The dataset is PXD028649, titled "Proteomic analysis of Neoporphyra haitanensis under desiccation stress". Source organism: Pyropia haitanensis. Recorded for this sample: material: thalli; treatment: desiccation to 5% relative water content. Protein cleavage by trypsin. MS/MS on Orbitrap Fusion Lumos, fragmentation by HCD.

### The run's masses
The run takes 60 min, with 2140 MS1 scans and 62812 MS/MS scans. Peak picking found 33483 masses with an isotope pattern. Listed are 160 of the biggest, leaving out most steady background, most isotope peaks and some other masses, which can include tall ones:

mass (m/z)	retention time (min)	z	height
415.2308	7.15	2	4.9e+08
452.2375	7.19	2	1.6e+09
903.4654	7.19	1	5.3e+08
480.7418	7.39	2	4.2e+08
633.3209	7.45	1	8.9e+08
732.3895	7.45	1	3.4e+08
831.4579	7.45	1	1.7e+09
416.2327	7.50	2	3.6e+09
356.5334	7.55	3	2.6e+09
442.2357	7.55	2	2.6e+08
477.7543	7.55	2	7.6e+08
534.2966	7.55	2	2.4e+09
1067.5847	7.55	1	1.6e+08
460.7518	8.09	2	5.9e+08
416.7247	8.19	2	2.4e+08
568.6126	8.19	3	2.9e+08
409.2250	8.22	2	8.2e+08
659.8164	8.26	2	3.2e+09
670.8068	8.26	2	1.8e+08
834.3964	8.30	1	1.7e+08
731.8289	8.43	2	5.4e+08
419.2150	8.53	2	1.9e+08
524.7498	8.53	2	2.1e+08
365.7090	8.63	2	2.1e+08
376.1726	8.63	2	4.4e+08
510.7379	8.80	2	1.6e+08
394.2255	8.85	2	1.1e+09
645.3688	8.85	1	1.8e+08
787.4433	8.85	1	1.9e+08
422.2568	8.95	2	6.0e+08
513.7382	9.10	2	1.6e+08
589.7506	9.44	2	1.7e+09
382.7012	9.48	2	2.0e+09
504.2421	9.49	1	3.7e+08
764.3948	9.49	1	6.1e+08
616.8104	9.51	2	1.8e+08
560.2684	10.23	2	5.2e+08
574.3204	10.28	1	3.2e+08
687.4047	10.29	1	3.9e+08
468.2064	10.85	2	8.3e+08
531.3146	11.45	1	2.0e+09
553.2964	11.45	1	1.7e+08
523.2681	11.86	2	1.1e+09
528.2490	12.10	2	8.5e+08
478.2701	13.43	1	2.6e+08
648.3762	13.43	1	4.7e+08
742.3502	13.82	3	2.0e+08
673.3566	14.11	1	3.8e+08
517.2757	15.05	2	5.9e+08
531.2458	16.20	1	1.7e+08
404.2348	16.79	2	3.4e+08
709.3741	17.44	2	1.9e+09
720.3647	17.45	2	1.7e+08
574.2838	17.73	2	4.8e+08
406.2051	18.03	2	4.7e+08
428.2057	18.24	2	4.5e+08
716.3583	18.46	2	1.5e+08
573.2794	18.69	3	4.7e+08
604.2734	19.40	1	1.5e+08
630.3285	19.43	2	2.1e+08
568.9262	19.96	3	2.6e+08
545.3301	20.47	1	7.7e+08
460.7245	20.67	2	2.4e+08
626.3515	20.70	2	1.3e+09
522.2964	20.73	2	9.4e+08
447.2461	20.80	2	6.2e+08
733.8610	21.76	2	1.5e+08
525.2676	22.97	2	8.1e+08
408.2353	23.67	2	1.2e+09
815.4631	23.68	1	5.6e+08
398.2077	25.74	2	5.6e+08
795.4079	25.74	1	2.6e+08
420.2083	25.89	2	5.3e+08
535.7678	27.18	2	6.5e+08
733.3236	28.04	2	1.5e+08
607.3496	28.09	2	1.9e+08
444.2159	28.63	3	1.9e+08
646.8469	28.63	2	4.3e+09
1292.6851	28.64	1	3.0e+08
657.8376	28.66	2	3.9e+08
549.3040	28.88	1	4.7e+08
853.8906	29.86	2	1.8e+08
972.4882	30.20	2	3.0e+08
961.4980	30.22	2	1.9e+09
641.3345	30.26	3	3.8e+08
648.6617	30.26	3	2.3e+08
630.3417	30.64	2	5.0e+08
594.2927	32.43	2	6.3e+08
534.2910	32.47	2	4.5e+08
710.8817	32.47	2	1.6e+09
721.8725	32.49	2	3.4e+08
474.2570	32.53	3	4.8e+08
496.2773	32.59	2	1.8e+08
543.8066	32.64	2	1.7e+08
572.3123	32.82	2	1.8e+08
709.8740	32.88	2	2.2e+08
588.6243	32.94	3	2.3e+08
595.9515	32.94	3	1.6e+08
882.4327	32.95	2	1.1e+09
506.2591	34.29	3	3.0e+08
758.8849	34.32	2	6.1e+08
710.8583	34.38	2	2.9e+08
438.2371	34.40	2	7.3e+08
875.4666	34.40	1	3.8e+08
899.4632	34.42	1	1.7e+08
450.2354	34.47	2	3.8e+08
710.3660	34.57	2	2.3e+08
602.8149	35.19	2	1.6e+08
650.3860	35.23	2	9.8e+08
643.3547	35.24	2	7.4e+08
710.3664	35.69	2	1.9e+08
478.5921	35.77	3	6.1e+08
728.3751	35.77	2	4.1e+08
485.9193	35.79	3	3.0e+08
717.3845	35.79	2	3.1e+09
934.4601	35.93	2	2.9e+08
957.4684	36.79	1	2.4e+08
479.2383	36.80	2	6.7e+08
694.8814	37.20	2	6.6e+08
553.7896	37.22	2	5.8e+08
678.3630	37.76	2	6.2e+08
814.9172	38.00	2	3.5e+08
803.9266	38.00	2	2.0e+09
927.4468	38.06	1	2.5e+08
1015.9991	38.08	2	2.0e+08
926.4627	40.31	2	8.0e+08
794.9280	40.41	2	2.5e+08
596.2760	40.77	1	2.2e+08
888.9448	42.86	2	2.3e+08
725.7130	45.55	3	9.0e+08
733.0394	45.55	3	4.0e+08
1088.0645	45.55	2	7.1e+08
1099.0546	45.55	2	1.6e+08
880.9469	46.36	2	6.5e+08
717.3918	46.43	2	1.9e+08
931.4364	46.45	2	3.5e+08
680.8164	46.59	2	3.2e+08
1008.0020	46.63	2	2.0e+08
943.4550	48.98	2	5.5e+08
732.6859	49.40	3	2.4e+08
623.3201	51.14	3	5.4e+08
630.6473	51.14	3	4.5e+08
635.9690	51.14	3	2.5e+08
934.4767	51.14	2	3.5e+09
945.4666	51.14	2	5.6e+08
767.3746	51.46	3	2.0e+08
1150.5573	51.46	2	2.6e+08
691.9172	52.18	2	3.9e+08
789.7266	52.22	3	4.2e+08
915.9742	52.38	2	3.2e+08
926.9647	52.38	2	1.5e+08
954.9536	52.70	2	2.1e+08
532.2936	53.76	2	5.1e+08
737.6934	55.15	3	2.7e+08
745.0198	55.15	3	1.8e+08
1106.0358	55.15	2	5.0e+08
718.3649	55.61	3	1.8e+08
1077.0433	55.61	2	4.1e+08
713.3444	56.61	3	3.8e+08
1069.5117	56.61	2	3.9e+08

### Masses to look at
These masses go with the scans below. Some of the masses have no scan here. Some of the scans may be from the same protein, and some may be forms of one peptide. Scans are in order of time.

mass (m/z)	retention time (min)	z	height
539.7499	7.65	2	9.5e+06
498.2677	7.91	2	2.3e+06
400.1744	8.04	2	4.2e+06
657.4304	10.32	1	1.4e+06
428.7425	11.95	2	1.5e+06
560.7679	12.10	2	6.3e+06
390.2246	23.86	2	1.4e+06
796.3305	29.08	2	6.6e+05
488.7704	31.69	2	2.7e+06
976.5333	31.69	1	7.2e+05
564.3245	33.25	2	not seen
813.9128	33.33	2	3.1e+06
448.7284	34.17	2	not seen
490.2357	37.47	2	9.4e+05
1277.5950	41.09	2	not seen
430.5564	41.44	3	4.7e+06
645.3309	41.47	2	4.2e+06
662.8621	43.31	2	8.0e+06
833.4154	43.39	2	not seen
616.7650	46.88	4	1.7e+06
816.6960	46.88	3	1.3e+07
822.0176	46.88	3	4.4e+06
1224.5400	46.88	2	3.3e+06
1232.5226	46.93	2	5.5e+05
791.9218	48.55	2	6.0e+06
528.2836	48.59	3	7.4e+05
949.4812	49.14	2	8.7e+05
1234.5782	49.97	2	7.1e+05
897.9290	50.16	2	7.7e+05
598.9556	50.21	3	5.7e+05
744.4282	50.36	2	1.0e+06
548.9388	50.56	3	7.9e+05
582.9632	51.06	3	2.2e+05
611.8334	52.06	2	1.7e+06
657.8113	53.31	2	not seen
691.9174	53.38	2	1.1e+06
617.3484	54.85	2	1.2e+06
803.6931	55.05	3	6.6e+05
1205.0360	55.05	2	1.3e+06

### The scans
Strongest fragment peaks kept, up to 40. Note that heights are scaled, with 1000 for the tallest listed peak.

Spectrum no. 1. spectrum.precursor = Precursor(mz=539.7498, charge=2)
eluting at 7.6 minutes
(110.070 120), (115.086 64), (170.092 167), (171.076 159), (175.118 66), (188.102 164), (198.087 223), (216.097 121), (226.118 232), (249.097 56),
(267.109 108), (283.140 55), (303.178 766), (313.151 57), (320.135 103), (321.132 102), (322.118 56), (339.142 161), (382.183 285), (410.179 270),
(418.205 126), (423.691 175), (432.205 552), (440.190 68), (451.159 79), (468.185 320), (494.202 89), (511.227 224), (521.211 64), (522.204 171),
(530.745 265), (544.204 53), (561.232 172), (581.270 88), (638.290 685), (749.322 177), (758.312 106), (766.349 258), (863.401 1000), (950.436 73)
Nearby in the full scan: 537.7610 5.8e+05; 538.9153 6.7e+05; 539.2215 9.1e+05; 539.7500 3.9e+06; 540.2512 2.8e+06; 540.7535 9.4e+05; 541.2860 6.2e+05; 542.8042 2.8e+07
Identified fragments: 175.118 (y1), 188.102 (a2), 198.087 (b2-18), 216.097 (b2), 226.118 (internal-PQ), 283.140 (internal-PQG), 303.178 (y2), 313.151 (b3), 418.205 (y3), 423.691 (y7-17^2), 432.205 (y7^2), 530.745 (parent-18^2), 561.232 (internal-PQGYD), 581.270 (y4), 638.290 (y5), 749.322 (y6-17), 758.312 (b7-18), 766.349 (y6), 863.401 (y7), 950.436 (y8)
Peptide candidates:
- QSPQGYDQR, 0.99
Source protein: Uncharacterized protein (I4F81_006538, A0ACC3C123, Pyropia yezoensis)

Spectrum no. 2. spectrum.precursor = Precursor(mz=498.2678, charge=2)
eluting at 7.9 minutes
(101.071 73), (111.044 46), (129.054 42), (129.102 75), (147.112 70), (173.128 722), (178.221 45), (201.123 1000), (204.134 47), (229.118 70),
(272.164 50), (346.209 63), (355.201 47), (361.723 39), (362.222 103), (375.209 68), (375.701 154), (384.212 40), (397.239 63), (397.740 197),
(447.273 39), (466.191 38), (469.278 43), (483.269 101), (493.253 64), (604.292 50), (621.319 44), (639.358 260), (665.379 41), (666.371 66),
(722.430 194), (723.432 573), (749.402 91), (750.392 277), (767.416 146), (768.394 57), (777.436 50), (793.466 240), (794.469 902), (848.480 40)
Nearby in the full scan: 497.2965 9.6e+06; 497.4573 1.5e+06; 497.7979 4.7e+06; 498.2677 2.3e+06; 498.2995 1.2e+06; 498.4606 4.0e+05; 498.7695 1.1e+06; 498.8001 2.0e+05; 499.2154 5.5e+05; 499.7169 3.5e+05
Identified fragments: 101.071 (imm. Q), 129.102 (y1-18), 147.112 (y1), 201.123 (a2), 229.118 (b2), 346.209 (y3), 375.701 (y7-17^2), 384.212 (y7^2), 483.269 (y4), 639.358 (y6), 750.392 (y7-17), 767.416 (y7)
Peptide candidates:
- DIQGVHAQK, 0.99
Source protein: Ferredoxin--nitrite reductase, chloroplastic (NiR, A0AAT9H848, Pyropia yezoensis)

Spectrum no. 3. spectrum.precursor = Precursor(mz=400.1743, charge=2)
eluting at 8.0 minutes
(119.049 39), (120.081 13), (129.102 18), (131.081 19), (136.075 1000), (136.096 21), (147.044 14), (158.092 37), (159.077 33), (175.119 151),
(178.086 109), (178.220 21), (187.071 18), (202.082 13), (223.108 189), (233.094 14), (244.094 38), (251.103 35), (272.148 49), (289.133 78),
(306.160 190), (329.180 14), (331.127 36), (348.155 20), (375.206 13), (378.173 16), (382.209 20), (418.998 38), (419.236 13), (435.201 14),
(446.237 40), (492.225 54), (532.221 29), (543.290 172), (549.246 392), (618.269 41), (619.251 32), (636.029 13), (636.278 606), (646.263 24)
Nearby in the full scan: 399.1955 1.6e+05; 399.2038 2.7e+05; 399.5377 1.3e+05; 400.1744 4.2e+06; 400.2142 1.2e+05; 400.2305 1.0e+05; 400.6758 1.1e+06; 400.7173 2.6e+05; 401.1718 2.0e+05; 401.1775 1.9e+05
Identified fragments: 136.075 (imm. Y), 158.092 (y1-17), 159.077 (internal-GE-28), 175.119 (y1), 187.071 (internal-GE), 202.082 (internal-SGG), 223.108 (a2), 233.094 (b2-18), 244.094 (internal-GGE), 251.103 (b2), 289.133 (y2-17), 306.160 (y2), 331.127 (internal-SGGE), 435.201 (y3), 492.225 (y4), 532.221 (y5-17), 549.246 (y5), 618.269 (y6-18), 619.251 (y6-17), 636.278 (y6)
Peptide candidates:
- YSGGEMR, 0.99
Source protein: Ferredoxin--nitrite reductase, chloroplastic (NiR, A0AAT9H848, Pyropia yezoensis)

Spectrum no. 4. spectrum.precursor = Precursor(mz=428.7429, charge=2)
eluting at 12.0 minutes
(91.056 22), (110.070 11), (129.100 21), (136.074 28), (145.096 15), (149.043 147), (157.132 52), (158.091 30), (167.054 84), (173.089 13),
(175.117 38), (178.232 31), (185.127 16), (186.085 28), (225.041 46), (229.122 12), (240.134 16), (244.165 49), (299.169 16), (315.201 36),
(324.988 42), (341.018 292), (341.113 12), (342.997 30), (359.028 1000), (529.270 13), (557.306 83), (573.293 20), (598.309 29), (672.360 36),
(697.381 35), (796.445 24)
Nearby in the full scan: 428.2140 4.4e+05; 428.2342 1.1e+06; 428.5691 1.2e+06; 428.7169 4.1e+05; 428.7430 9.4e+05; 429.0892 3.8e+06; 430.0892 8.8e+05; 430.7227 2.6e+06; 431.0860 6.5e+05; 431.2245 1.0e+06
Identified fragments: 129.100 (y1-18), 157.132 (a2), 185.127 (b2), 244.165 (y2), 315.201 (y3), 573.293 (y5), 672.360 (y6)
Peptide candidates:
- ALVEEAPK, 0.55
- something unlisted, 0.45
Source protein: Uncharacterized protein (I4F81_005333, A0ACC3BZ17, Pyropia yezoensis), if the peptide is right

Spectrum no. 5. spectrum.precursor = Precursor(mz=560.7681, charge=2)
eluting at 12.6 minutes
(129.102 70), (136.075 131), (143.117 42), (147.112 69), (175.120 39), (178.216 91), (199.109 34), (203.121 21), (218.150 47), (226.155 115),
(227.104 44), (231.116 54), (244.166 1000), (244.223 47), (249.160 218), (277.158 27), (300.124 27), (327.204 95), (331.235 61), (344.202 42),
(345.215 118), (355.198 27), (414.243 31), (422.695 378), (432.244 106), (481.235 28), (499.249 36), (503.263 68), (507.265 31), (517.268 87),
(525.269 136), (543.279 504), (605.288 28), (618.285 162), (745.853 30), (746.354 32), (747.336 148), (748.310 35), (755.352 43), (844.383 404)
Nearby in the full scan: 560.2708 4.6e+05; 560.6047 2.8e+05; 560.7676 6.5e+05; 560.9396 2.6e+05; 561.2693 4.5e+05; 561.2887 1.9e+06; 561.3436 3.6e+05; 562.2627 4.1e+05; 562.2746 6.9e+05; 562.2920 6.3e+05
Identified fragments: 136.075 (imm. Y), 175.120 (y1), 249.160 (a2), 277.158 (b2), 422.695 (y7^2), 503.263 (y4), 618.285 (b5), 747.336 (y6), 844.383 (y7)
Peptide candidates:
- YLPEDAQER, 0.95
Source protein: Ferredoxin--nitrite reductase, chloroplastic (NiR, A0AAT9H848, Pyropia yezoensis)

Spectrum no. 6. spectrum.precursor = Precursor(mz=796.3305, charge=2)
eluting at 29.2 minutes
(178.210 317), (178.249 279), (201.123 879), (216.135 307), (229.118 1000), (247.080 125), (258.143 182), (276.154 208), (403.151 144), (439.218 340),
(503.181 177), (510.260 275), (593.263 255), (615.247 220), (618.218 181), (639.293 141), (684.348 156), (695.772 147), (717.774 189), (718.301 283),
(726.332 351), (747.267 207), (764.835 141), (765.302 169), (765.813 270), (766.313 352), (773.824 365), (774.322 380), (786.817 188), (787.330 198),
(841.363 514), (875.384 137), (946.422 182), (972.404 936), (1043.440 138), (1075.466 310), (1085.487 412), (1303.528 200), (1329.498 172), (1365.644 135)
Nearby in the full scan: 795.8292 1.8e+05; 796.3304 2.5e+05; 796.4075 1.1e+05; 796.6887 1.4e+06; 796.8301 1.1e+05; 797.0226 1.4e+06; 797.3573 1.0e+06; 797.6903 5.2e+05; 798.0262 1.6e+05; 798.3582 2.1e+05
Identified fragments: -
Peptide candidates: unassigned
Seems to contain ions of: VELSKPEEM[+15.9949]DELMDSEAYEK, 3+, precursor 796.69. Ions: 229.118 (b2), 276.154 (y2), 439.218 (y3), 726.332 (y6), 841.363 (y7), 972.404 (y8), 1085.487 (y9)

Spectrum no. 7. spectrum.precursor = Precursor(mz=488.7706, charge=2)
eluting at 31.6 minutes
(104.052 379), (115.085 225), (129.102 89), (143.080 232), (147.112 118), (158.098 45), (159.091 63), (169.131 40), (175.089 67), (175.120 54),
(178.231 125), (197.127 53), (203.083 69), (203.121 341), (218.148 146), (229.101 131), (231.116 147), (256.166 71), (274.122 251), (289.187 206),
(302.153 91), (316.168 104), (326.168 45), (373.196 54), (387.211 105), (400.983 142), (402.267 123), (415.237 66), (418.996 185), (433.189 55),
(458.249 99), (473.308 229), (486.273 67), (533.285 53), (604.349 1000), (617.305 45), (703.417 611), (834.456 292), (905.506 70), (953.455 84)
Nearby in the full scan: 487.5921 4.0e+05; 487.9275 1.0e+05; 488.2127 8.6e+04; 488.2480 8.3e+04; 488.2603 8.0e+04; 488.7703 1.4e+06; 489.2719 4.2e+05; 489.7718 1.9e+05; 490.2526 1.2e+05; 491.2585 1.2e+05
Identified fragments: 104.052 (imm. M), 115.085 (a2), 129.102 (y1-18), 143.080 (b2), 147.112 (y1), 175.089 (internal-AM-28), 203.083 (internal-AM), 203.121 (internal-MV-28), 218.148 (y2), 231.116 (internal-MV), 256.166 (internal-ALA), 274.122 (b3), 289.187 (y3), 302.153 (internal-AMV), 316.168 (internal-MAL), 373.196 (b4), 402.267 (y4), 415.237 (internal-VMAL), 473.308 (y5), 604.349 (y6), 703.417 (y7), 834.456 (y8), 905.506 (y9)
Peptide candidates:
- AAMVMALAAK, 0.99
Source protein: Uncharacterized protein (I4F81_006538, A0ACC3C123, Pyropia yezoensis)

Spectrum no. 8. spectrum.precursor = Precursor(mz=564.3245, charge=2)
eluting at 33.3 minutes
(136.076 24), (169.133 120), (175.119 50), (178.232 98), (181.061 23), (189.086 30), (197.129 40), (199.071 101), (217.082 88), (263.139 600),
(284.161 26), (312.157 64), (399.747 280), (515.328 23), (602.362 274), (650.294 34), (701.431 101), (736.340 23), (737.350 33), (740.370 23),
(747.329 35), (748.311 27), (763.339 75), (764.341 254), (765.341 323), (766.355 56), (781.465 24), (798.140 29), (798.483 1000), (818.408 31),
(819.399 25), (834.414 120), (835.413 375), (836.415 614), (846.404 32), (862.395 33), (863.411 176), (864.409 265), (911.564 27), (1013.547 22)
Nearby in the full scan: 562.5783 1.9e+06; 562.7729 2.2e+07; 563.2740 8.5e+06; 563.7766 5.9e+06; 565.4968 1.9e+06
Identified fragments: 175.119 (y1), 189.086 (a2), 199.071 (b2-18), 217.082 (b2), 284.161 (internal-PVS), 312.157 (b3-18), 399.747 (y7^2), 515.328 (y4), 602.362 (y5), 701.431 (y6), 798.483 (y7), 911.564 (y8)
Peptide candidates:
- ESIPVSQLVR, 0.99
Source protein: Uncharacterized protein (I4F81_005482, A0ACC3BYH2, Pyropia yezoensis)

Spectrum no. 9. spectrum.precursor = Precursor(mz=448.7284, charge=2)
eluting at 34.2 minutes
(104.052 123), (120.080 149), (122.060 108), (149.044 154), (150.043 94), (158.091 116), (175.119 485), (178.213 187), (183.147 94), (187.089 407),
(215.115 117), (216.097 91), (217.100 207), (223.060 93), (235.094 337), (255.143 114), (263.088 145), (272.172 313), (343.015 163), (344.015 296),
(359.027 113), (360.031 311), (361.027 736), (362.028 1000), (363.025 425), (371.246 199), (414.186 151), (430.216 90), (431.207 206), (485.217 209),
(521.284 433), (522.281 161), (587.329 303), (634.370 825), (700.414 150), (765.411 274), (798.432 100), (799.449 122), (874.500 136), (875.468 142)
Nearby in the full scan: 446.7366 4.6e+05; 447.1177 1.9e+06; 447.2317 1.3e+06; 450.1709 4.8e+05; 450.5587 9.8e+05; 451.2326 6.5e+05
Identified fragments: 104.052 (imm. M), 120.080 (imm. F), 158.091 (y1-17), 175.119 (y1), 235.094 (a2), 263.088 (b2), 521.284 (y4), 634.370 (y5), 765.411 (y6)
Peptide candidates:
- MMLAFQR, 0.70
- something unlisted, 0.30
Source protein: Uncharacterized protein (I4F81_006538, A0ACC3C123, Pyropia yezoensis), if the peptide is right

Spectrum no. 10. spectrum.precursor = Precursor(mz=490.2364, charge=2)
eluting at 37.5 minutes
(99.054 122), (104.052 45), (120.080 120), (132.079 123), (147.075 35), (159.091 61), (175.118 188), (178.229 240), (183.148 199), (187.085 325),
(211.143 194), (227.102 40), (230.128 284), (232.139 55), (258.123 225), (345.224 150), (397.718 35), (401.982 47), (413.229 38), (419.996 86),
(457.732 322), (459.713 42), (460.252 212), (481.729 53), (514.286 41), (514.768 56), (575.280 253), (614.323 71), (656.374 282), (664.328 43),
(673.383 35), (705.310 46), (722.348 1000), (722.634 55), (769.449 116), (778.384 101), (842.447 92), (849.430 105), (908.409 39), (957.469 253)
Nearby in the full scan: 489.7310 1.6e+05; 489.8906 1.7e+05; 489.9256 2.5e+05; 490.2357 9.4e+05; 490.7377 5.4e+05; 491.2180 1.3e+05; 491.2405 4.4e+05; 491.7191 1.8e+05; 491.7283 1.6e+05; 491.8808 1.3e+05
Identified fragments: 120.080 (imm. F), 159.091 (imm. W), 175.118 (y1), 230.128 (a2), 258.123 (b2), 345.224 (y3), 460.252 (y4), 481.729 (parent-17^2), 575.280 (y5), 705.310 (y6-17), 722.348 (y6), 908.409 (y7)
Peptide candidates:
- AWFDDAVR, 0.99
Source protein: Uncharacterized protein (I4F81_001995, A0ACC3BN28, Pyropia yezoensis)

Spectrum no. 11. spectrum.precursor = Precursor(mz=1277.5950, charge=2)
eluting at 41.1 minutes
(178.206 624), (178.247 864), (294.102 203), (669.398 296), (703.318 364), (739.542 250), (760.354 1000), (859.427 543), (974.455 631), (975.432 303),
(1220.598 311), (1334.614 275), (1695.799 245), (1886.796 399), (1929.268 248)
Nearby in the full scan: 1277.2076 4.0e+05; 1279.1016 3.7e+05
Identified fragments: 669.398 (b6), 703.318 (y6), 760.354 (y7), 859.427 (y8), 974.455 (y9), 1220.598 (y11), 1334.614 (b11), 1695.799 (b14)
Peptide candidates:
- KQVEAIDYEEEFVDVGPDSQEK, 0.90
Source protein: Uncharacterized protein (I4F81_010066, A0ACC3CC76, Pyropia yezoensis)

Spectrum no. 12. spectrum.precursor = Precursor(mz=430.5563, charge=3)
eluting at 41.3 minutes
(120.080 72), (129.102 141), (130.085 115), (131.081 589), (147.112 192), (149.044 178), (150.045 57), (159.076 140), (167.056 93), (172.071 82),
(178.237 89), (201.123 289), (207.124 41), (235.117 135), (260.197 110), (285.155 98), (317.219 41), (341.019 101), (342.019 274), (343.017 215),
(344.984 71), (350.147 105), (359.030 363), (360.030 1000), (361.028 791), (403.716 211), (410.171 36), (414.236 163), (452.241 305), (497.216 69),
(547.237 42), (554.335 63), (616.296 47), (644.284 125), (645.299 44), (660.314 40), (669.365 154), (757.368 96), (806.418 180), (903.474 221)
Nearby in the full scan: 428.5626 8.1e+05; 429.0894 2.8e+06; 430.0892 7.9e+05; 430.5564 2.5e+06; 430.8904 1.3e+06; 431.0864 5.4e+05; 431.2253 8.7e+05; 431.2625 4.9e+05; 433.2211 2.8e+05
Identified fragments: 120.080 (imm. F), 129.102 (y1-18), 130.085 (y1-17), 131.081 (a2), 147.112 (y1), 159.076 (b2), 260.197 (y2), 350.147 (internal-PHD), 403.716 (y6^2), 410.171 (internal-DFF), 452.241 (y7^2), 497.216 (internal-PHDF), 554.335 (y4), 644.284 (internal-PHDFF), 669.365 (y5), 757.368 (internal-PHDFFL), 806.418 (y6), 903.474 (y7)
Peptide candidates:
- SADLPHDFFLK, 0.99
Source protein: Uncharacterized protein (I4F81_006538, A0ACC3C123, Pyropia yezoensis)

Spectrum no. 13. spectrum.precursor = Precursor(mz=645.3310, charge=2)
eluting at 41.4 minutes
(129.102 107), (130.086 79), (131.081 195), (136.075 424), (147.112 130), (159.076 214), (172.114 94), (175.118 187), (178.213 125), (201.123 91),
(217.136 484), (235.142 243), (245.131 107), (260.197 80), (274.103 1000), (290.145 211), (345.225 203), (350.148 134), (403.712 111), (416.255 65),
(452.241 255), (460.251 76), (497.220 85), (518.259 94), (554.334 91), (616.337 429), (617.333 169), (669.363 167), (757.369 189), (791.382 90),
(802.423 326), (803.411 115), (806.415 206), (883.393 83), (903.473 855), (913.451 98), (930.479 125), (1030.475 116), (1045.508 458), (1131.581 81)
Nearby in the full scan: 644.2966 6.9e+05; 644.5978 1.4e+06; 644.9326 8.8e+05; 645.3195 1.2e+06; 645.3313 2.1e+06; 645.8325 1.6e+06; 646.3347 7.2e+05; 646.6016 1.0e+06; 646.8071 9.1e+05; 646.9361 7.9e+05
The same neutral mass as scan 12, at another charge and at about the same time. Recurring here: that scan's y1, y2, y4, y5, y6, y6^2, y7 and y7^2.
Identified fragments: 129.102 (y1-18), 130.086 (y1-17), 131.081 (a2), 147.112 (y1), 159.076 (b2), 260.197 (y2), 274.103 (b3), 350.148 (internal-PHD), 403.712 (y6^2), 452.241 (y7^2), 554.334 (y4), 669.363 (y5), 757.369 (internal-PHDFFL), 806.415 (y6), 883.393 (b8), 903.473 (y7), 1030.475 (b9), 1131.581 (y9)
Peptide candidates:
- SADLPHDFFLK, 0.99
Source protein: Uncharacterized protein (I4F81_006538, A0ACC3C123, Pyropia yezoensis)

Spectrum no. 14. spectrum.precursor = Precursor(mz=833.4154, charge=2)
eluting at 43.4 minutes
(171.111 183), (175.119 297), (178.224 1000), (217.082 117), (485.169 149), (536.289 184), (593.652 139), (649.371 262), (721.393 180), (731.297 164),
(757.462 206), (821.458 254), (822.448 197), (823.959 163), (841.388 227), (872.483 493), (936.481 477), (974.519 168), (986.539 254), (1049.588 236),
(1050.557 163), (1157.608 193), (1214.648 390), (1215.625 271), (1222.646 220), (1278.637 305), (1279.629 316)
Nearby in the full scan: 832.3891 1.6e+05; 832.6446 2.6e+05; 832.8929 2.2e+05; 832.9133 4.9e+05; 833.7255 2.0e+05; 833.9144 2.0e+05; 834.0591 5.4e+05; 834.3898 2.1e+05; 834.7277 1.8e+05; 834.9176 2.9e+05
Identified fragments: 171.111 (b2), 175.119 (y1), 536.289 (y4), 649.371 (y5), 757.462 (y7-64), 821.458 (y7), 872.483 (y8-64), 936.481 (y8), 1278.637 (y12)
Peptide candidates:
- IGSEGGDIDTALTM[+15.9949]LR via the M+1 peak, 0.90
Source protein: Uncharacterized protein (I4F81_006538, A0ACC3C123, Pyropia yezoensis)

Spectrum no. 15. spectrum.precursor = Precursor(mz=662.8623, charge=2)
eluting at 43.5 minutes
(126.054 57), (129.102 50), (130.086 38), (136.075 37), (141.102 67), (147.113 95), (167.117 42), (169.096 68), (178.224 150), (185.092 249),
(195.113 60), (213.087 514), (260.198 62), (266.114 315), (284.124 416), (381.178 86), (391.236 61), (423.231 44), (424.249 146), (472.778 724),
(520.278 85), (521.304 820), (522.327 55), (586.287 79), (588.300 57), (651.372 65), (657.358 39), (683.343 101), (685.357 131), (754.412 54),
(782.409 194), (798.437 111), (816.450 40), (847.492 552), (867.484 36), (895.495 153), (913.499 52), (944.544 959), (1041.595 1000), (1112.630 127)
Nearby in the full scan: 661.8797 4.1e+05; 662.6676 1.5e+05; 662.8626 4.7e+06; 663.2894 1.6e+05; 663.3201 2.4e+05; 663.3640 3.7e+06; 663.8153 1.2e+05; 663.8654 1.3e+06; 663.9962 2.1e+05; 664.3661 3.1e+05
Identified fragments: 129.102 (y1-18), 130.086 (y1-17), 136.075 (imm. Y), 141.102 (internal-PA-28), 147.113 (y1), 167.117 (internal-PP-28), 169.096 (internal-PA), 185.092 (a2), 195.113 (internal-PP), 213.087 (b2), 260.198 (y2), 266.114 (b3-18), 284.124 (b3), 381.178 (b4), 391.236 (internal-PPPV), 424.249 (y7^2), 472.778 (y8^2), 520.278 (internal-PPPVE), 521.304 (y9^2), 522.327 (y4), 586.287 (internal-PPVEY), 588.300 (internal-PVEYV), 651.372 (y5), 683.343 (internal-PPPVEY), 685.357 (internal-PPVEYV), 847.492 (y7), 944.544 (y8), 1041.595 (y9), 1112.630 (y10)
Peptide candidates:
- DPAPPPVEYVLK, 0.99
Source protein: Uncharacterized protein (I4F81_006538, A0ACC3C123, Pyropia yezoensis)

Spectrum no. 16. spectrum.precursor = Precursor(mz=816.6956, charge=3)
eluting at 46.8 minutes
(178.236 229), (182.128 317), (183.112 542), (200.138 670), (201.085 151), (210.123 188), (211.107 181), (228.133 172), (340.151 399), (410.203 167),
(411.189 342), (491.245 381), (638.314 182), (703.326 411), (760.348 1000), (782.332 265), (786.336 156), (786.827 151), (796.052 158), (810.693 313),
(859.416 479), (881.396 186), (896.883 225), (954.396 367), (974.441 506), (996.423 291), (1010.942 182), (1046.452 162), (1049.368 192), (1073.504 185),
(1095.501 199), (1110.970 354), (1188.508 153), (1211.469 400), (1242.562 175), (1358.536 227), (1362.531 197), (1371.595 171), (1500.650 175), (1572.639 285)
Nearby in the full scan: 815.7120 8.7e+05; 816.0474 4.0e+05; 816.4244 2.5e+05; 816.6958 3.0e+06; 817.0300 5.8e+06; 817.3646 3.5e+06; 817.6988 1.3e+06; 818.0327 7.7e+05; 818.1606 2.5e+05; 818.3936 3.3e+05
Against scan 11, the neutral mass is about 106.11 Da lighter. Shared peaks include that scan's y6, y7 and y8.
Identified fragments: 200.138 (a2), 201.085 (internal-EA), 210.123 (b2-18), 211.107 (b2-17), 228.133 (b2), 340.151 (b3-17), 410.203 (b4-18), 411.189 (b4-17), 491.245 (y4), 638.314 (b6-18), 703.326 (y6), 760.348 (y7), 810.693 (parent-18^3), 859.416 (y8), 896.883 (y15^2), 954.396 (y16^2), 996.423 (y9), 1010.942 (y17^2), 1046.452 (y18^2), 1095.501 (y10), 1110.970 (y19^2), 1188.508 (b10-18), 1242.562 (y11), 1371.595 (y12), 1500.650 (y13), 1572.639 (b13-17)
Peptide candidates:
- QVEAIDYEEEFVDVGPDSQEK, carrying a sodium ion in place of a proton (+21.982 Da) at an undetermined site, 0.90
Source protein: Uncharacterized protein (I4F81_010066, A0ACC3CC76, Pyropia yezoensis)

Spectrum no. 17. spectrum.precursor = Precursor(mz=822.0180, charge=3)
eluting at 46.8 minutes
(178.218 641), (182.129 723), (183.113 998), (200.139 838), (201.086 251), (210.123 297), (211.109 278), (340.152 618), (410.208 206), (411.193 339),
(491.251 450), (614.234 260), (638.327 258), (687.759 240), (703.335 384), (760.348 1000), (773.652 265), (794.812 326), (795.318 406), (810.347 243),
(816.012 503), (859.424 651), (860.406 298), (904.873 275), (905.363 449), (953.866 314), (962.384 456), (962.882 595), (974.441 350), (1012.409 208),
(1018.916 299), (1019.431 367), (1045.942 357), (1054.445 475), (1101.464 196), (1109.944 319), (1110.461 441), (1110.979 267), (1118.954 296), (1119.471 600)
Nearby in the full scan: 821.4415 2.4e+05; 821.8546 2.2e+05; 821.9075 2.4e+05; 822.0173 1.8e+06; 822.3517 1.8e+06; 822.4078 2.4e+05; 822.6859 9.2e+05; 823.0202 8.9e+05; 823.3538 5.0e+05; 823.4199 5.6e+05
Compared with scan 16, this peptide measures about 15.97 Da heavier. The peaks in common include that scan's y4, y6, y7 and y8. Shifted by that mass, divided by the ion's charge: that scan's y15^2 to 904.873, y16^2 to 962.384, y17^2 to 1018.916, y18^2 to 1054.445, y19^2 to 1118.954.
Identified fragments: 200.139 (a2), 210.123 (b2-18), 211.109 (b2-17), 340.152 (b3-17), 410.208 (b4-18), 411.193 (b4-17), 491.251 (y4), 638.327 (b6-18), 703.335 (y6), 760.348 (y7), 816.012 (parent-18^3), 859.424 (y8), 904.873 (y15^2), 953.866 (y16-17^2), 962.384 (y16^2), 962.882 (y16^2 iso1), 974.441 (y9), 1018.916 (y17^2), 1045.942 (y18-17^2), 1054.445 (y18^2), 1109.944 (y19-18^2), 1110.461 (y19-17^2), 1118.954 (y19^2)
Peptide candidates:
- QVEAIDYEEEFVDVGPDSQEK plus a calcium ion in place of two protons (+37.947 Da), site not determined, 0.90
Source protein: Uncharacterized protein (I4F81_010066, A0ACC3CC76, Pyropia yezoensis)

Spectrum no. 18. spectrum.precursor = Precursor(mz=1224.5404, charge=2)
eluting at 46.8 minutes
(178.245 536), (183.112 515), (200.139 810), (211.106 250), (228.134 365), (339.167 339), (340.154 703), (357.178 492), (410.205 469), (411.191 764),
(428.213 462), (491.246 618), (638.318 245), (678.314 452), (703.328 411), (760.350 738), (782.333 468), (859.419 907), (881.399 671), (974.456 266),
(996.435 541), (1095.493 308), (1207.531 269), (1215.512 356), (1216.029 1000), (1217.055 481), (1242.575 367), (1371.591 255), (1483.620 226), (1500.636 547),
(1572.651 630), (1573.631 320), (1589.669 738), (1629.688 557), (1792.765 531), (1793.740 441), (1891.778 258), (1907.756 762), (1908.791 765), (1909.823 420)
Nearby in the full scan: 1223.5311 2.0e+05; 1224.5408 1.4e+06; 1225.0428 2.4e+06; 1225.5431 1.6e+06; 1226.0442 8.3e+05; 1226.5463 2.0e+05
The same neutral mass as scan 16, in a different charge state and at about the same time. Recurring here: scan 16's y6, y7, y8, y9, y10, y11, y12 and y13.
Identified fragments: 200.139 (a2), 211.106 (b2-17), 228.134 (b2), 339.167 (b3-18), 340.154 (b3-17), 357.178 (b3), 410.205 (b4-18), 411.191 (b4-17), 428.213 (b4), 491.246 (y4), 638.318 (b6-18), 703.328 (y6), 760.350 (y7), 859.419 (y8), 996.435 (y9), 1095.493 (y10), 1216.029 (parent-17^2), 1242.575 (y11), 1371.591 (y12), 1483.620 (y13-17), 1500.636 (y13), 1572.651 (b13-17), 1589.669 (b13), 1629.688 (y14), 1792.765 (y15), 1907.756 (y16)
Peptide candidates:
- QVEAIDYEEEFVDVGPDSQEK and a sodium ion in place of a proton (+21.982 Da), position not fixed by the fragments, 0.90
Source protein: Uncharacterized protein (I4F81_010066, A0ACC3CC76, Pyropia yezoensis)

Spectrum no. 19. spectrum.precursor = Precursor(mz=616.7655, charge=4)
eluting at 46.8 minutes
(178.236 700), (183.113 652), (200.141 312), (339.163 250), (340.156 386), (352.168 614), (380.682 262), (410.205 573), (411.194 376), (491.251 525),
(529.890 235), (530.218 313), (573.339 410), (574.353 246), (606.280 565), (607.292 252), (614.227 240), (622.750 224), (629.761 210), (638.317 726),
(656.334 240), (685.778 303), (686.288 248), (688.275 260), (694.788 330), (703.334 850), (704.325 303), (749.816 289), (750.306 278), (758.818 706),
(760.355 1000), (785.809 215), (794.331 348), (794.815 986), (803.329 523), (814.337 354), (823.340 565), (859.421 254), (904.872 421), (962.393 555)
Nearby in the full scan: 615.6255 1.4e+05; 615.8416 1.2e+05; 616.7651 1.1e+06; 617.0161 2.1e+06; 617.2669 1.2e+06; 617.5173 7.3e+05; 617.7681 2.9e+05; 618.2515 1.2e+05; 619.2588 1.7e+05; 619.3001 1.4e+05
The same neutral mass as scan 17, in a different charge state and at about the same time. A modification may sit on another residue here, which would move the fragments between the two sites. Recurring here: that scan's y4, y6, y7, y8, y15^2 and y16^2.
Identified fragments: 200.141 (a2), 340.156 (b3-17), 352.168 (y6^2), 380.682 (y7^2), 410.205 (b4-18), 411.194 (b4-17), 491.251 (y4), 606.280 (y5), 638.317 (b6-18), 656.334 (b6), 685.778 (y12-17^2), 703.334 (y6), 749.816 (y13-18^2), 750.306 (y13-17^2), 758.818 (y13^2), 760.355 (y7), 814.337 (y14-18^2), 823.340 (y14^2), 859.421 (y8), 904.872 (y15^2), 962.393 (y16^2)
Peptide candidates:
- QVEAIDYEEEFVDVGPDSQEK with a calcium ion in place of two protons (+37.947 Da) (unlocalised), 0.90
Source protein: Uncharacterized protein (I4F81_010066, A0ACC3CC76, Pyropia yezoensis)

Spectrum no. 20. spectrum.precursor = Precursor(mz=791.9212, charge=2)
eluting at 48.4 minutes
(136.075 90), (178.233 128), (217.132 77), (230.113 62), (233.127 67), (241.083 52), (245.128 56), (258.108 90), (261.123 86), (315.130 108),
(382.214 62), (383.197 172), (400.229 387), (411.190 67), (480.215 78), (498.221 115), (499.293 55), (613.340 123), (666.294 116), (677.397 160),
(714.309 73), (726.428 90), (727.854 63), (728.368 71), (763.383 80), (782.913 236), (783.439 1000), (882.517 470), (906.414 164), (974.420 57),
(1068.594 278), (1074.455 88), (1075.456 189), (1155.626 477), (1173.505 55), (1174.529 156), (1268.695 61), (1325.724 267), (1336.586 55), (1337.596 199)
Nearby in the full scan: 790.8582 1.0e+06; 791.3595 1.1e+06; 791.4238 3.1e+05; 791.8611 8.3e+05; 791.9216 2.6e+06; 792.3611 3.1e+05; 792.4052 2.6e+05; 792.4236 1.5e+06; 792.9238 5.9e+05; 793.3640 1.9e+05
Identified fragments: 230.113 (a2), 241.083 (b2-17), 258.108 (b2), 315.130 (b3), 383.197 (y4-17), 400.229 (y4), 411.190 (b4-17), 498.221 (b5-17), 499.293 (y5), 613.340 (y6), 726.428 (y7), 782.913 (parent-18^2), 783.439 (y8), 882.517 (y9), 1068.594 (y10), 1155.626 (y11), 1268.695 (y12), 1325.724 (y13)
Peptide candidates:
- QEGLSWVGLNVPAGR, 0.99
Source protein: Ferredoxin--nitrite reductase, chloroplastic (NiR, A0AAT9H848, Pyropia yezoensis)

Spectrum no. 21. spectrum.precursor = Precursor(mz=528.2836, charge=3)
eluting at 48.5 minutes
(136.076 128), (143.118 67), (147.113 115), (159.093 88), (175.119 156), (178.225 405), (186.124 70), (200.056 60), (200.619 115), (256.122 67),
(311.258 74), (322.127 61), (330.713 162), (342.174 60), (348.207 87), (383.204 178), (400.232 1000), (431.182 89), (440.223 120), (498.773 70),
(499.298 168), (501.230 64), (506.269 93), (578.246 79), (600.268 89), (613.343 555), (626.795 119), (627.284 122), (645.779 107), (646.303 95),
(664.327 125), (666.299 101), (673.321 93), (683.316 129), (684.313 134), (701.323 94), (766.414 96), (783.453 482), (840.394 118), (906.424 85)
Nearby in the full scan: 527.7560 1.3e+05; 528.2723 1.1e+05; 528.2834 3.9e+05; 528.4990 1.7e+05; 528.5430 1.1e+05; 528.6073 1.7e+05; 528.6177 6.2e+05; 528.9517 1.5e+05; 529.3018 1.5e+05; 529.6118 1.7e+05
Same neutral mass as scan 20, at another charge and at about the same time. Shared peaks include that scan's y4, y5, y6 and y8.
Identified fragments: 159.093 (imm. W), 175.119 (y1), 200.619 (y4^2), 383.204 (y4-17), 400.232 (y4), 499.298 (y5), 613.343 (y6), 683.316 (b6-18), 701.323 (b6), 783.453 (y8), 840.394 (b8-17)
Peptide candidates:
- QEGLSWVGLNVPAGR, 0.90
Source protein: Ferredoxin--nitrite reductase, chloroplastic (NiR, A0AAT9H848, Pyropia yezoensis)

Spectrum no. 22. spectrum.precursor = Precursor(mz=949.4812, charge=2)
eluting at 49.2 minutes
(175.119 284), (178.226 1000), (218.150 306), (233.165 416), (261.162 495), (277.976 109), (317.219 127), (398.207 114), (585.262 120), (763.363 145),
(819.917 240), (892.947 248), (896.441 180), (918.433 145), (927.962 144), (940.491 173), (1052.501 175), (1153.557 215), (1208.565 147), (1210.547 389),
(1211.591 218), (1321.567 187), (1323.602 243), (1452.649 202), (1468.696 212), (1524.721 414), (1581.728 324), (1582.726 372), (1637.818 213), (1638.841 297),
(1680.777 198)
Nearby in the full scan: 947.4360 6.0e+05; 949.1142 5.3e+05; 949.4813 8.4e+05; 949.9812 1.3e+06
Identified fragments: 218.150 (y2), 233.165 (a2), 261.162 (b2), 317.219 (y3), 892.947 (y18^2), 896.441 (y8), 940.491 (parent-18^2), 1153.557 (b12), 1210.547 (y12), 1524.721 (y16), 1581.728 (b16), 1582.726 (b16 iso1), 1637.818 (y17), 1680.777 (b17)
Peptide candidates:
- IFLGGSIGEGAELGEEVAK with a sodium ion in place of a proton (+21.982 Da) (unlocalised), 0.40
- something unlisted, 0.60
Source protein: Ferredoxin--nitrite reductase, chloroplastic (NiR, A0AAT9H848, Pyropia yezoensis), if the peptide is right

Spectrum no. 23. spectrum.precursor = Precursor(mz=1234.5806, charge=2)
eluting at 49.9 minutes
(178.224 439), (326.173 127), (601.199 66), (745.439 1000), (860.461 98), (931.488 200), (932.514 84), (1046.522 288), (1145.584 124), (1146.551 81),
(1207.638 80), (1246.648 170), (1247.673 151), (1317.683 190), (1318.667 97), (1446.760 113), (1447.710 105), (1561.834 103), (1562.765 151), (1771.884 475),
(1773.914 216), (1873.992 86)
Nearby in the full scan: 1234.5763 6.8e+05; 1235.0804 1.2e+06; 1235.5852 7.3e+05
Identified fragments: 326.173 (internal-PLD), 745.439 (y6), 860.461 (y7), 931.488 (y8), 1046.522 (y9), 1145.584 (y10), 1246.648 (y11), 1317.683 (y12), 1771.884 (y16)
Peptide candidates:
- ESYSETPLDEATVDADPIAQFR[+14.0157], 0.35
- something unlisted, 0.65
Source protein: Uncharacterized protein (I4F81_001995, A0ACC3BN28, Pyropia yezoensis), if the peptide is right

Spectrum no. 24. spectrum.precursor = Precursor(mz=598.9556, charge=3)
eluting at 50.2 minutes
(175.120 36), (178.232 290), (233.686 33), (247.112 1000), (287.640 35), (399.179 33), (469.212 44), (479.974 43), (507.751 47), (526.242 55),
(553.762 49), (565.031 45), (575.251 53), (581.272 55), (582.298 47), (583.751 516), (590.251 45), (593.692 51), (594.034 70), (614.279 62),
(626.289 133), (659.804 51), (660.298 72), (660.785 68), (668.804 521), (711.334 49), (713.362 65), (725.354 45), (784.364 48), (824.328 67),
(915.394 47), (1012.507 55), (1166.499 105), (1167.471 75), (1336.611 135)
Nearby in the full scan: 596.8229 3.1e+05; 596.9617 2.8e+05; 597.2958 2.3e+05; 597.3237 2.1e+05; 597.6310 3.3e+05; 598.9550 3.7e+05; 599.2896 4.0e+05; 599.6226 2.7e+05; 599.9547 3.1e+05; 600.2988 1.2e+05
Identified fragments: 247.112 (y2), 469.212 (b8^2), 526.242 (b9^2), 583.751 (b10^2), 659.804 (b12-18^2), 660.298 (b12-17^2), 668.804 (b12^2), 725.354 (b13^2), 824.328 (b7), 1166.499 (b10), 1336.611 (b12)
Peptide candidates:
- DDFAHTHINDIGLVPM, 0.90
Source protein: Ferredoxin--nitrite reductase, chloroplastic (NiR, A0AAT9H848, Pyropia yezoensis)

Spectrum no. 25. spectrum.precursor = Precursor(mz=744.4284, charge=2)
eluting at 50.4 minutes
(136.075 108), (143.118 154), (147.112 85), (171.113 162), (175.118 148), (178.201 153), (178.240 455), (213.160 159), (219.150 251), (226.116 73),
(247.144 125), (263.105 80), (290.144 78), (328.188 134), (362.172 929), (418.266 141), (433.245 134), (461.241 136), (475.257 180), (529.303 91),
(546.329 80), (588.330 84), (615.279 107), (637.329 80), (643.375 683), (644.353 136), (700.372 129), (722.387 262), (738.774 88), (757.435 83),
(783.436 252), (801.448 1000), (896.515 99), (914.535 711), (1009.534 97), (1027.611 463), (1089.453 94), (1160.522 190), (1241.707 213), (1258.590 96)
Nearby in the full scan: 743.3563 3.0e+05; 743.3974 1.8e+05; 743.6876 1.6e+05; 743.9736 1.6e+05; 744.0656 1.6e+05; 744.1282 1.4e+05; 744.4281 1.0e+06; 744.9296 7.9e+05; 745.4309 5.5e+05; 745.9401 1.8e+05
Identified fragments: 143.118 (internal-LG-28), 147.112 (y1), 171.113 (internal-LG), 213.160 (internal-VL), 219.150 (a2), 247.144 (b2), 263.105 (internal-FD), 328.188 (internal-DVL), 362.172 (b3), 418.266 (y4), 433.245 (a4), 461.241 (b4), 475.257 (internal-FDVL), 529.303 (y5-17), 546.329 (y5), 643.375 (y6), 783.436 (y8-18), 801.448 (y8), 896.515 (y9-18), 914.535 (y9), 1027.611 (y10), 1241.707 (y12)
Peptide candidates:
- VFDVLLGTPQTGLK, 0.99
Source protein: Uncharacterized protein (I4F81_010146, A0ACC3CCC5, Pyropia yezoensis)

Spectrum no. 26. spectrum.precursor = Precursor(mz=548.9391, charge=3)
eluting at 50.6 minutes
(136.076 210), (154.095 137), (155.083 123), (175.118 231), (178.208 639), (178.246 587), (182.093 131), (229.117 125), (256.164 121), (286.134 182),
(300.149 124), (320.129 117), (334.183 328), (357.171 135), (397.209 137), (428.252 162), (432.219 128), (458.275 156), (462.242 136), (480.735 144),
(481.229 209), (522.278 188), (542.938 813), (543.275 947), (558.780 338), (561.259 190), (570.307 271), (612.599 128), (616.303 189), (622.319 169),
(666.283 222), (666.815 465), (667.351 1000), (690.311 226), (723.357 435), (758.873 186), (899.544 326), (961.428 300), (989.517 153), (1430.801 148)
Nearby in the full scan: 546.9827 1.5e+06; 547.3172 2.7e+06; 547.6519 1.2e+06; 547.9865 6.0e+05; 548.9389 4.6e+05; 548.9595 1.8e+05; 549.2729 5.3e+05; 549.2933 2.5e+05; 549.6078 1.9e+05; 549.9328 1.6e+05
Identified fragments: 175.118 (y1), 182.093 (b2-18), 256.164 (internal-GVV), 334.183 (y5^2), 397.209 (b4-17), 480.735 (y8^2), 542.938 (parent-18^3), 543.275 (parent-18^3 iso1), 558.780 (y10^2), 570.307 (y4), 666.815 (y12^2), 667.351 (y5), 723.357 (y13^2), 758.873 (y14^2), 961.428 (b10-17)
Peptide candidates:
- QAITDGVVGDPFTFR with a sodium ion in place of a proton (+21.982 Da); the site is not settled, 0.90
Source protein: Uncharacterized protein (I4F81_006538, A0ACC3C123, Pyropia yezoensis)

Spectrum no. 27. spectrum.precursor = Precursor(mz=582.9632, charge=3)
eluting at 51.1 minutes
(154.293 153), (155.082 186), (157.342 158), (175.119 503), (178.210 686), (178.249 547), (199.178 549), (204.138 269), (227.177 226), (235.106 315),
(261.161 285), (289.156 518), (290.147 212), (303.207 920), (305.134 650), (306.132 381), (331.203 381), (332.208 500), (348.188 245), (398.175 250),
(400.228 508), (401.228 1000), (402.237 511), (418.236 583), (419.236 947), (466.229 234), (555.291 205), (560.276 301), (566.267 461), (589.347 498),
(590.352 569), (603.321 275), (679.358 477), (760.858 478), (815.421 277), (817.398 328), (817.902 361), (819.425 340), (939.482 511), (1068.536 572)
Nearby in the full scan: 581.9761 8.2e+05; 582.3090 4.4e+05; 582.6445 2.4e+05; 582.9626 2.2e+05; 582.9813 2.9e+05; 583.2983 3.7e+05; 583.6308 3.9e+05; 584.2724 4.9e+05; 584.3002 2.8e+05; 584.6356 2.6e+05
Identified fragments: -
Peptide candidates: no peptide assigned

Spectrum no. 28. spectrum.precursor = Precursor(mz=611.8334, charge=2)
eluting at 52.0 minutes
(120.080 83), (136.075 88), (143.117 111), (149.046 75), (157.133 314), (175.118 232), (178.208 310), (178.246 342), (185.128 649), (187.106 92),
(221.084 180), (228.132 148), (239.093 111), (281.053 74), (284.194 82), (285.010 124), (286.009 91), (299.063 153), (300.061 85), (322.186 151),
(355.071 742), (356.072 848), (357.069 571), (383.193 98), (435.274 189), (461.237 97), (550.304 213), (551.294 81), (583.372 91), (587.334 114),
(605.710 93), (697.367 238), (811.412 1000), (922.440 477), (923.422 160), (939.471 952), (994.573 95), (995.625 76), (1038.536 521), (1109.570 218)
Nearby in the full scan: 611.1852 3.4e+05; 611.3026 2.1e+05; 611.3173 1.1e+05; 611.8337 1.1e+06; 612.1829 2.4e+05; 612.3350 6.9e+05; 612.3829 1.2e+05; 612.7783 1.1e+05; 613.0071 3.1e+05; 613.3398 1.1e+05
Identified fragments: 120.080 (imm. F), 157.133 (a2), 175.118 (y1), 185.128 (b2), 228.132 (internal-VQ), 284.194 (b3), 322.186 (y2), 435.274 (y3), 461.237 (y7-18^2), 550.304 (y4), 697.367 (y5), 811.412 (y6), 922.440 (y7-17), 939.471 (y7), 1038.536 (y8), 1109.570 (y9)
Peptide candidates:
- LAVQNFDIFR, 0.99
Source protein: Uncharacterized protein (I4F81_010146, A0ACC3CCC5, Pyropia yezoensis)

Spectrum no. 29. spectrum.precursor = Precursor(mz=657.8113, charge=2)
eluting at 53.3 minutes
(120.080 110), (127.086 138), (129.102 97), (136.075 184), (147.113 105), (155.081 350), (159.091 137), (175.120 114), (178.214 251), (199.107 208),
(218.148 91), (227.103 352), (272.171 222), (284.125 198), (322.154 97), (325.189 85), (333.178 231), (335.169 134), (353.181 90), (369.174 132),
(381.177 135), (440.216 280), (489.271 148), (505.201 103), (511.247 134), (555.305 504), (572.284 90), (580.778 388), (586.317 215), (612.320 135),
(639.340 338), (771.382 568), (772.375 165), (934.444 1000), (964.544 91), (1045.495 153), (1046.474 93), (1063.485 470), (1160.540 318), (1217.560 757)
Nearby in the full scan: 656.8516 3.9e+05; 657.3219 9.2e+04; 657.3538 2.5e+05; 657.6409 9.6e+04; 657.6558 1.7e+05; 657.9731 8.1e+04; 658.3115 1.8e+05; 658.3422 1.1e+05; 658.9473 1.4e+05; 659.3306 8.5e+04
Identified fragments: 127.086 (a2), 136.075 (imm. Y), 155.081 (b2), 159.091 (imm. W), 175.120 (y1), 199.107 (internal-TP), 227.103 (internal-PE), 272.171 (y2), 284.125 (internal-GPE), 353.181 (a4), 381.177 (b4), 555.305 (y4), 580.778 (y9^2), 771.382 (y6), 934.444 (y7), 1063.485 (y8), 1160.540 (y9), 1217.560 (y10)
Peptide candidates:
- PGPEYDTPWPR, 0.99
Source protein: Ferredoxin--nitrite reductase, chloroplastic (NiR, A0AAT9H848, Pyropia yezoensis)

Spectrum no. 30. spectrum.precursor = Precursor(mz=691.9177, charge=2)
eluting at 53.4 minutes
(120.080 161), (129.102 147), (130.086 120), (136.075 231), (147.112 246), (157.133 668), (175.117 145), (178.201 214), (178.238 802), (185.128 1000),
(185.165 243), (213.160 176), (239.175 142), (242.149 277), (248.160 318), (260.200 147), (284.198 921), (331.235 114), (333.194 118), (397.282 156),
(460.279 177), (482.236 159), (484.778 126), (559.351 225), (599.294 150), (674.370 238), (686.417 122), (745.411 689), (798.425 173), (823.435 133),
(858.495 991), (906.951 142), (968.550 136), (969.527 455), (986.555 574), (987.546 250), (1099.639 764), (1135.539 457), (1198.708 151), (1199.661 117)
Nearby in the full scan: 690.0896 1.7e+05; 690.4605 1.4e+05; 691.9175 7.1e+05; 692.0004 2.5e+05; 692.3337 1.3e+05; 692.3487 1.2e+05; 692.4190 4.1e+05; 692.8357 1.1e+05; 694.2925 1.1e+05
Identified fragments: 129.102 (y1-18), 130.086 (y1-17), 147.112 (y1), 157.133 (a2), 185.128 (b2), 185.165 (internal-LV-28), 213.160 (internal-LV), 242.149 (internal-LQ), 260.200 (y2), 284.198 (b3), 331.235 (y3), 397.282 (b4), 460.279 (y4), 484.778 (y9-18^2), 559.351 (y5), 674.370 (y6), 745.411 (y7), 858.495 (y8), 968.550 (y9-18), 969.527 (y9-17), 986.555 (y9), 1099.639 (y10), 1198.708 (y11)
Peptide candidates:
- ALVLQLADVEAIK, 0.99
Source protein: Uncharacterized protein (I4F81_005279, A0ACC3BXS2, Pyropia yezoensis)

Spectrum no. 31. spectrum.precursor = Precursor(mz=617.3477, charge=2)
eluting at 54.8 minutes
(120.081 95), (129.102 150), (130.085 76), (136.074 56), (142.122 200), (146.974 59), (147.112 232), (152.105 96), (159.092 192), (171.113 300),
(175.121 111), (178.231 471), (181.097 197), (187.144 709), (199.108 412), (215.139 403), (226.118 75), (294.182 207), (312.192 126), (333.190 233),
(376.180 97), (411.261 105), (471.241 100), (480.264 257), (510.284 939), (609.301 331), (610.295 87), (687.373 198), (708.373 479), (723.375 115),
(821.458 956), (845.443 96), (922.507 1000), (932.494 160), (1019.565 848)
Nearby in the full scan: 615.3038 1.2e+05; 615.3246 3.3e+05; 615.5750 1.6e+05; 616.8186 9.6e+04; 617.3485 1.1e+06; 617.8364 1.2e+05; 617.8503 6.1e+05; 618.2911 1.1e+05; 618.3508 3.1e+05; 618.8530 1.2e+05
Identified fragments: 120.081 (imm. F), 129.102 (y1-18), 130.085 (y1-17), 147.112 (y1), 159.092 (imm. W), 171.113 (internal-TP-28), 181.097 (internal-TP-18), 187.144 (a2), 199.108 (internal-TP), 215.139 (b2), 294.182 (b3-18), 312.192 (b3), 333.190 (y2), 411.261 (internal-PTLV), 480.264 (y3), 510.284 (y8^2), 609.301 (y4), 687.373 (internal-PTLVEF), 708.373 (y5), 821.458 (y6), 922.507 (y7), 1019.565 (y8)
Peptide candidates:
- LTPTLVEFWK, 0.99
Source protein: Uncharacterized protein (I4F81_001995, A0ACC3BN28, Pyropia yezoensis)

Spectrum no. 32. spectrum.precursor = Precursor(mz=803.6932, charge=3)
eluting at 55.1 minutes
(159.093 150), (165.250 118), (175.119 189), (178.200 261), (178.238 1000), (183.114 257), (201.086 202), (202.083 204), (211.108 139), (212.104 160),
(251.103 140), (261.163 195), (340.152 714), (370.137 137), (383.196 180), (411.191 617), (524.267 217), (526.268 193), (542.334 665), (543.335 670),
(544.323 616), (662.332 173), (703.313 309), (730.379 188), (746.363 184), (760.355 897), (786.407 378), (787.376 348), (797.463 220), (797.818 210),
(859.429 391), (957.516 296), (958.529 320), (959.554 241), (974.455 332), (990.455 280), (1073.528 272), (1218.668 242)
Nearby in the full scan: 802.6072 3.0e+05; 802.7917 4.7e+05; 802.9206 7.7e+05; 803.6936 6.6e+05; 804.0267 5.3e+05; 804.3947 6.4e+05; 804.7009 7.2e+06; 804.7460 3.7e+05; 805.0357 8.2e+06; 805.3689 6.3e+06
Compared with scan 16, this peptide measures about 39.01 Da lighter. Shared peaks include scan 16's y6, y7 and y8.
Identified fragments: 183.114 (a2), 211.108 (b2), 340.152 (b3), 383.196 (a4), 411.191 (b4), 524.267 (b5), 703.313 (y6), 760.355 (y7), 859.429 (y8), 974.455 (y9), 1073.528 (y10)
Peptide candidates:
- [-17.0265]-QVEAIDYEEEFVDVGPDSQEK, 0.90
Source protein: Uncharacterized protein (I4F81_010066, A0ACC3CC76, Pyropia yezoensis)

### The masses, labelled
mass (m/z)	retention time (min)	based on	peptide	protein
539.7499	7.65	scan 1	QSPQGYDQR	Uncharacterized protein (A0ACC3C123)
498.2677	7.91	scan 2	DIQGVHAQK	NiR
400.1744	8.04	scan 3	YSGGEMR	NiR
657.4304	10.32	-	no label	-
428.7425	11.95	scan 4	ALVEEAPK (uncertain)	Uncharacterized protein (A0ACC3BZ17), if the peptide is right
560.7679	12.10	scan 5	YLPEDAQER	NiR
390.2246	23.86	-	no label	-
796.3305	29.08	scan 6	no label	-
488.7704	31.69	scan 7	AAMVMALAAK	Uncharacterized protein (A0ACC3C123)
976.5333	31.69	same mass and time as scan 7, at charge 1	AAMVMALAAK	Uncharacterized protein (A0ACC3C123)
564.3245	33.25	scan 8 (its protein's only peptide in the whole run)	ESIPVSQLVR	Uncharacterized protein (A0ACC3BYH2) (rests on one peptide)
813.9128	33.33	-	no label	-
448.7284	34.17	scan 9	MMLAFQR (uncertain)	Uncharacterized protein (A0ACC3C123), if the peptide is right
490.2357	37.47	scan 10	AWFDDAVR	Uncharacterized protein (A0ACC3BN28)
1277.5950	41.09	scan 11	KQVEAIDYEEEFVDVGPDSQEK	Uncharacterized protein (A0ACC3CC76)
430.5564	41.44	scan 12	SADLPHDFFLK	Uncharacterized protein (A0ACC3C123)
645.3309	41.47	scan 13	SADLPHDFFLK	Uncharacterized protein (A0ACC3C123)
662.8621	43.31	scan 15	DPAPPPVEYVLK	Uncharacterized protein (A0ACC3C123)
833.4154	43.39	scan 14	IGSEGGDIDTALTM[+15.9949]LR via the M+1 peak	Uncharacterized protein (A0ACC3C123)
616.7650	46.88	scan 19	QVEAIDYEEEFVDVGPDSQEK and a calcium ion in place of two protons (+37.947 Da), position not fixed by the fragments	Uncharacterized protein (A0ACC3CC76)
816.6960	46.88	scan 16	QVEAIDYEEEFVDVGPDSQEK with a sodium ion in place of a proton (+21.982 Da) (unlocalised)	Uncharacterized protein (A0ACC3CC76)
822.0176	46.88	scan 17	QVEAIDYEEEFVDVGPDSQEK + a calcium ion in place of two protons (+37.947 Da) (site open)	Uncharacterized protein (A0ACC3CC76)
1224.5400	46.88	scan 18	QVEAIDYEEEFVDVGPDSQEK plus a sodium ion in place of a proton (+21.982 Da), site not determined	Uncharacterized protein (A0ACC3CC76)
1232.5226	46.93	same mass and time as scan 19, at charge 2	QVEAIDYEEEFVDVGPDSQEK + a calcium ion in place of two protons (+37.947 Da) (site open)	Uncharacterized protein (A0ACC3CC76)
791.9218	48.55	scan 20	QEGLSWVGLNVPAGR	NiR
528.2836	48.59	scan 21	QEGLSWVGLNVPAGR	NiR
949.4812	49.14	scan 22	IFLGGSIGEGAELGEEVAK with a sodium ion in place of a proton (+21.982 Da); the site is not settled (only a guess)	NiR, if the peptide is right
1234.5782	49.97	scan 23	ESYSETPLDEATVDADPIAQFR[+14.0157] (only a guess)	Uncharacterized protein (A0ACC3BN28), if the peptide is right
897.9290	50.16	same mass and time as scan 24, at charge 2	DDFAHTHINDIGLVPM	NiR
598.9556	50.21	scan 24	DDFAHTHINDIGLVPM	NiR
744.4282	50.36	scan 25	VFDVLLGTPQTGLK	Uncharacterized protein (A0ACC3CCC5)
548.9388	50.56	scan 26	QAITDGVVGDPFTFR plus a sodium ion in place of a proton (+21.982 Da), site not determined	Uncharacterized protein (A0ACC3C123)
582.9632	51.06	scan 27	no label	-
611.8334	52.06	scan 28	LAVQNFDIFR	Uncharacterized protein (A0ACC3CCC5)
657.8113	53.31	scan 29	PGPEYDTPWPR	NiR
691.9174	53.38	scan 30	ALVLQLADVEAIK	Uncharacterized protein (A0ACC3BXS2)
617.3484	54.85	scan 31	LTPTLVEFWK	Uncharacterized protein (A0ACC3BN28)
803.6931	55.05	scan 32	[-17.0265]-QVEAIDYEEEFVDVGPDSQEK	Uncharacterized protein (A0ACC3CC76)
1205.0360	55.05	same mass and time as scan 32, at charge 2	[-17.0265]-QVEAIDYEEEFVDVGPDSQEK	Uncharacterized protein (A0ACC3CC76)

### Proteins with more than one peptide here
- Scans 1, 7, 12, 13, 14, 15 and 26: 6 peptides of Uncharacterized protein (I4F81_006538, A0ACC3C123, Pyropia yezoensis). These scans cover residues 160-174, 179-190, 229-244, 258-266, 296-306 and 338-347 of its 363 residues. Scan 9 may belong here too.
- Scans 2, 3, 5, 20, 21, 24 and 29: 6 peptides of Ferredoxin--nitrite reductase, chloroplastic (NiR, A0AAT9H848, Pyropia yezoensis). These scans cover residues 71-79, 273-288, 381-391, 393-416 and 432-438 of its 598 residues. Scan 22 may belong here too.
- Scans 10 and 31: 2 peptides of Uncharacterized protein (I4F81_001995, A0ACC3BN28, Pyropia yezoensis). These scans cover residues 149-156 and 306-315 of its 343 residues. Scan 23 may belong here too.
- Scans 11, 16, 17, 18, 19 and 32: 2 peptides of Uncharacterized protein (I4F81_010066, A0ACC3CC76, Pyropia yezoensis). These scans cover residues 77-98 of its 179 residues.
- Scans 25 and 28: 2 peptides of Uncharacterized protein (I4F81_010146, A0ACC3CCC5, Pyropia yezoensis). These scans cover residues 135-158 of its 211 residues.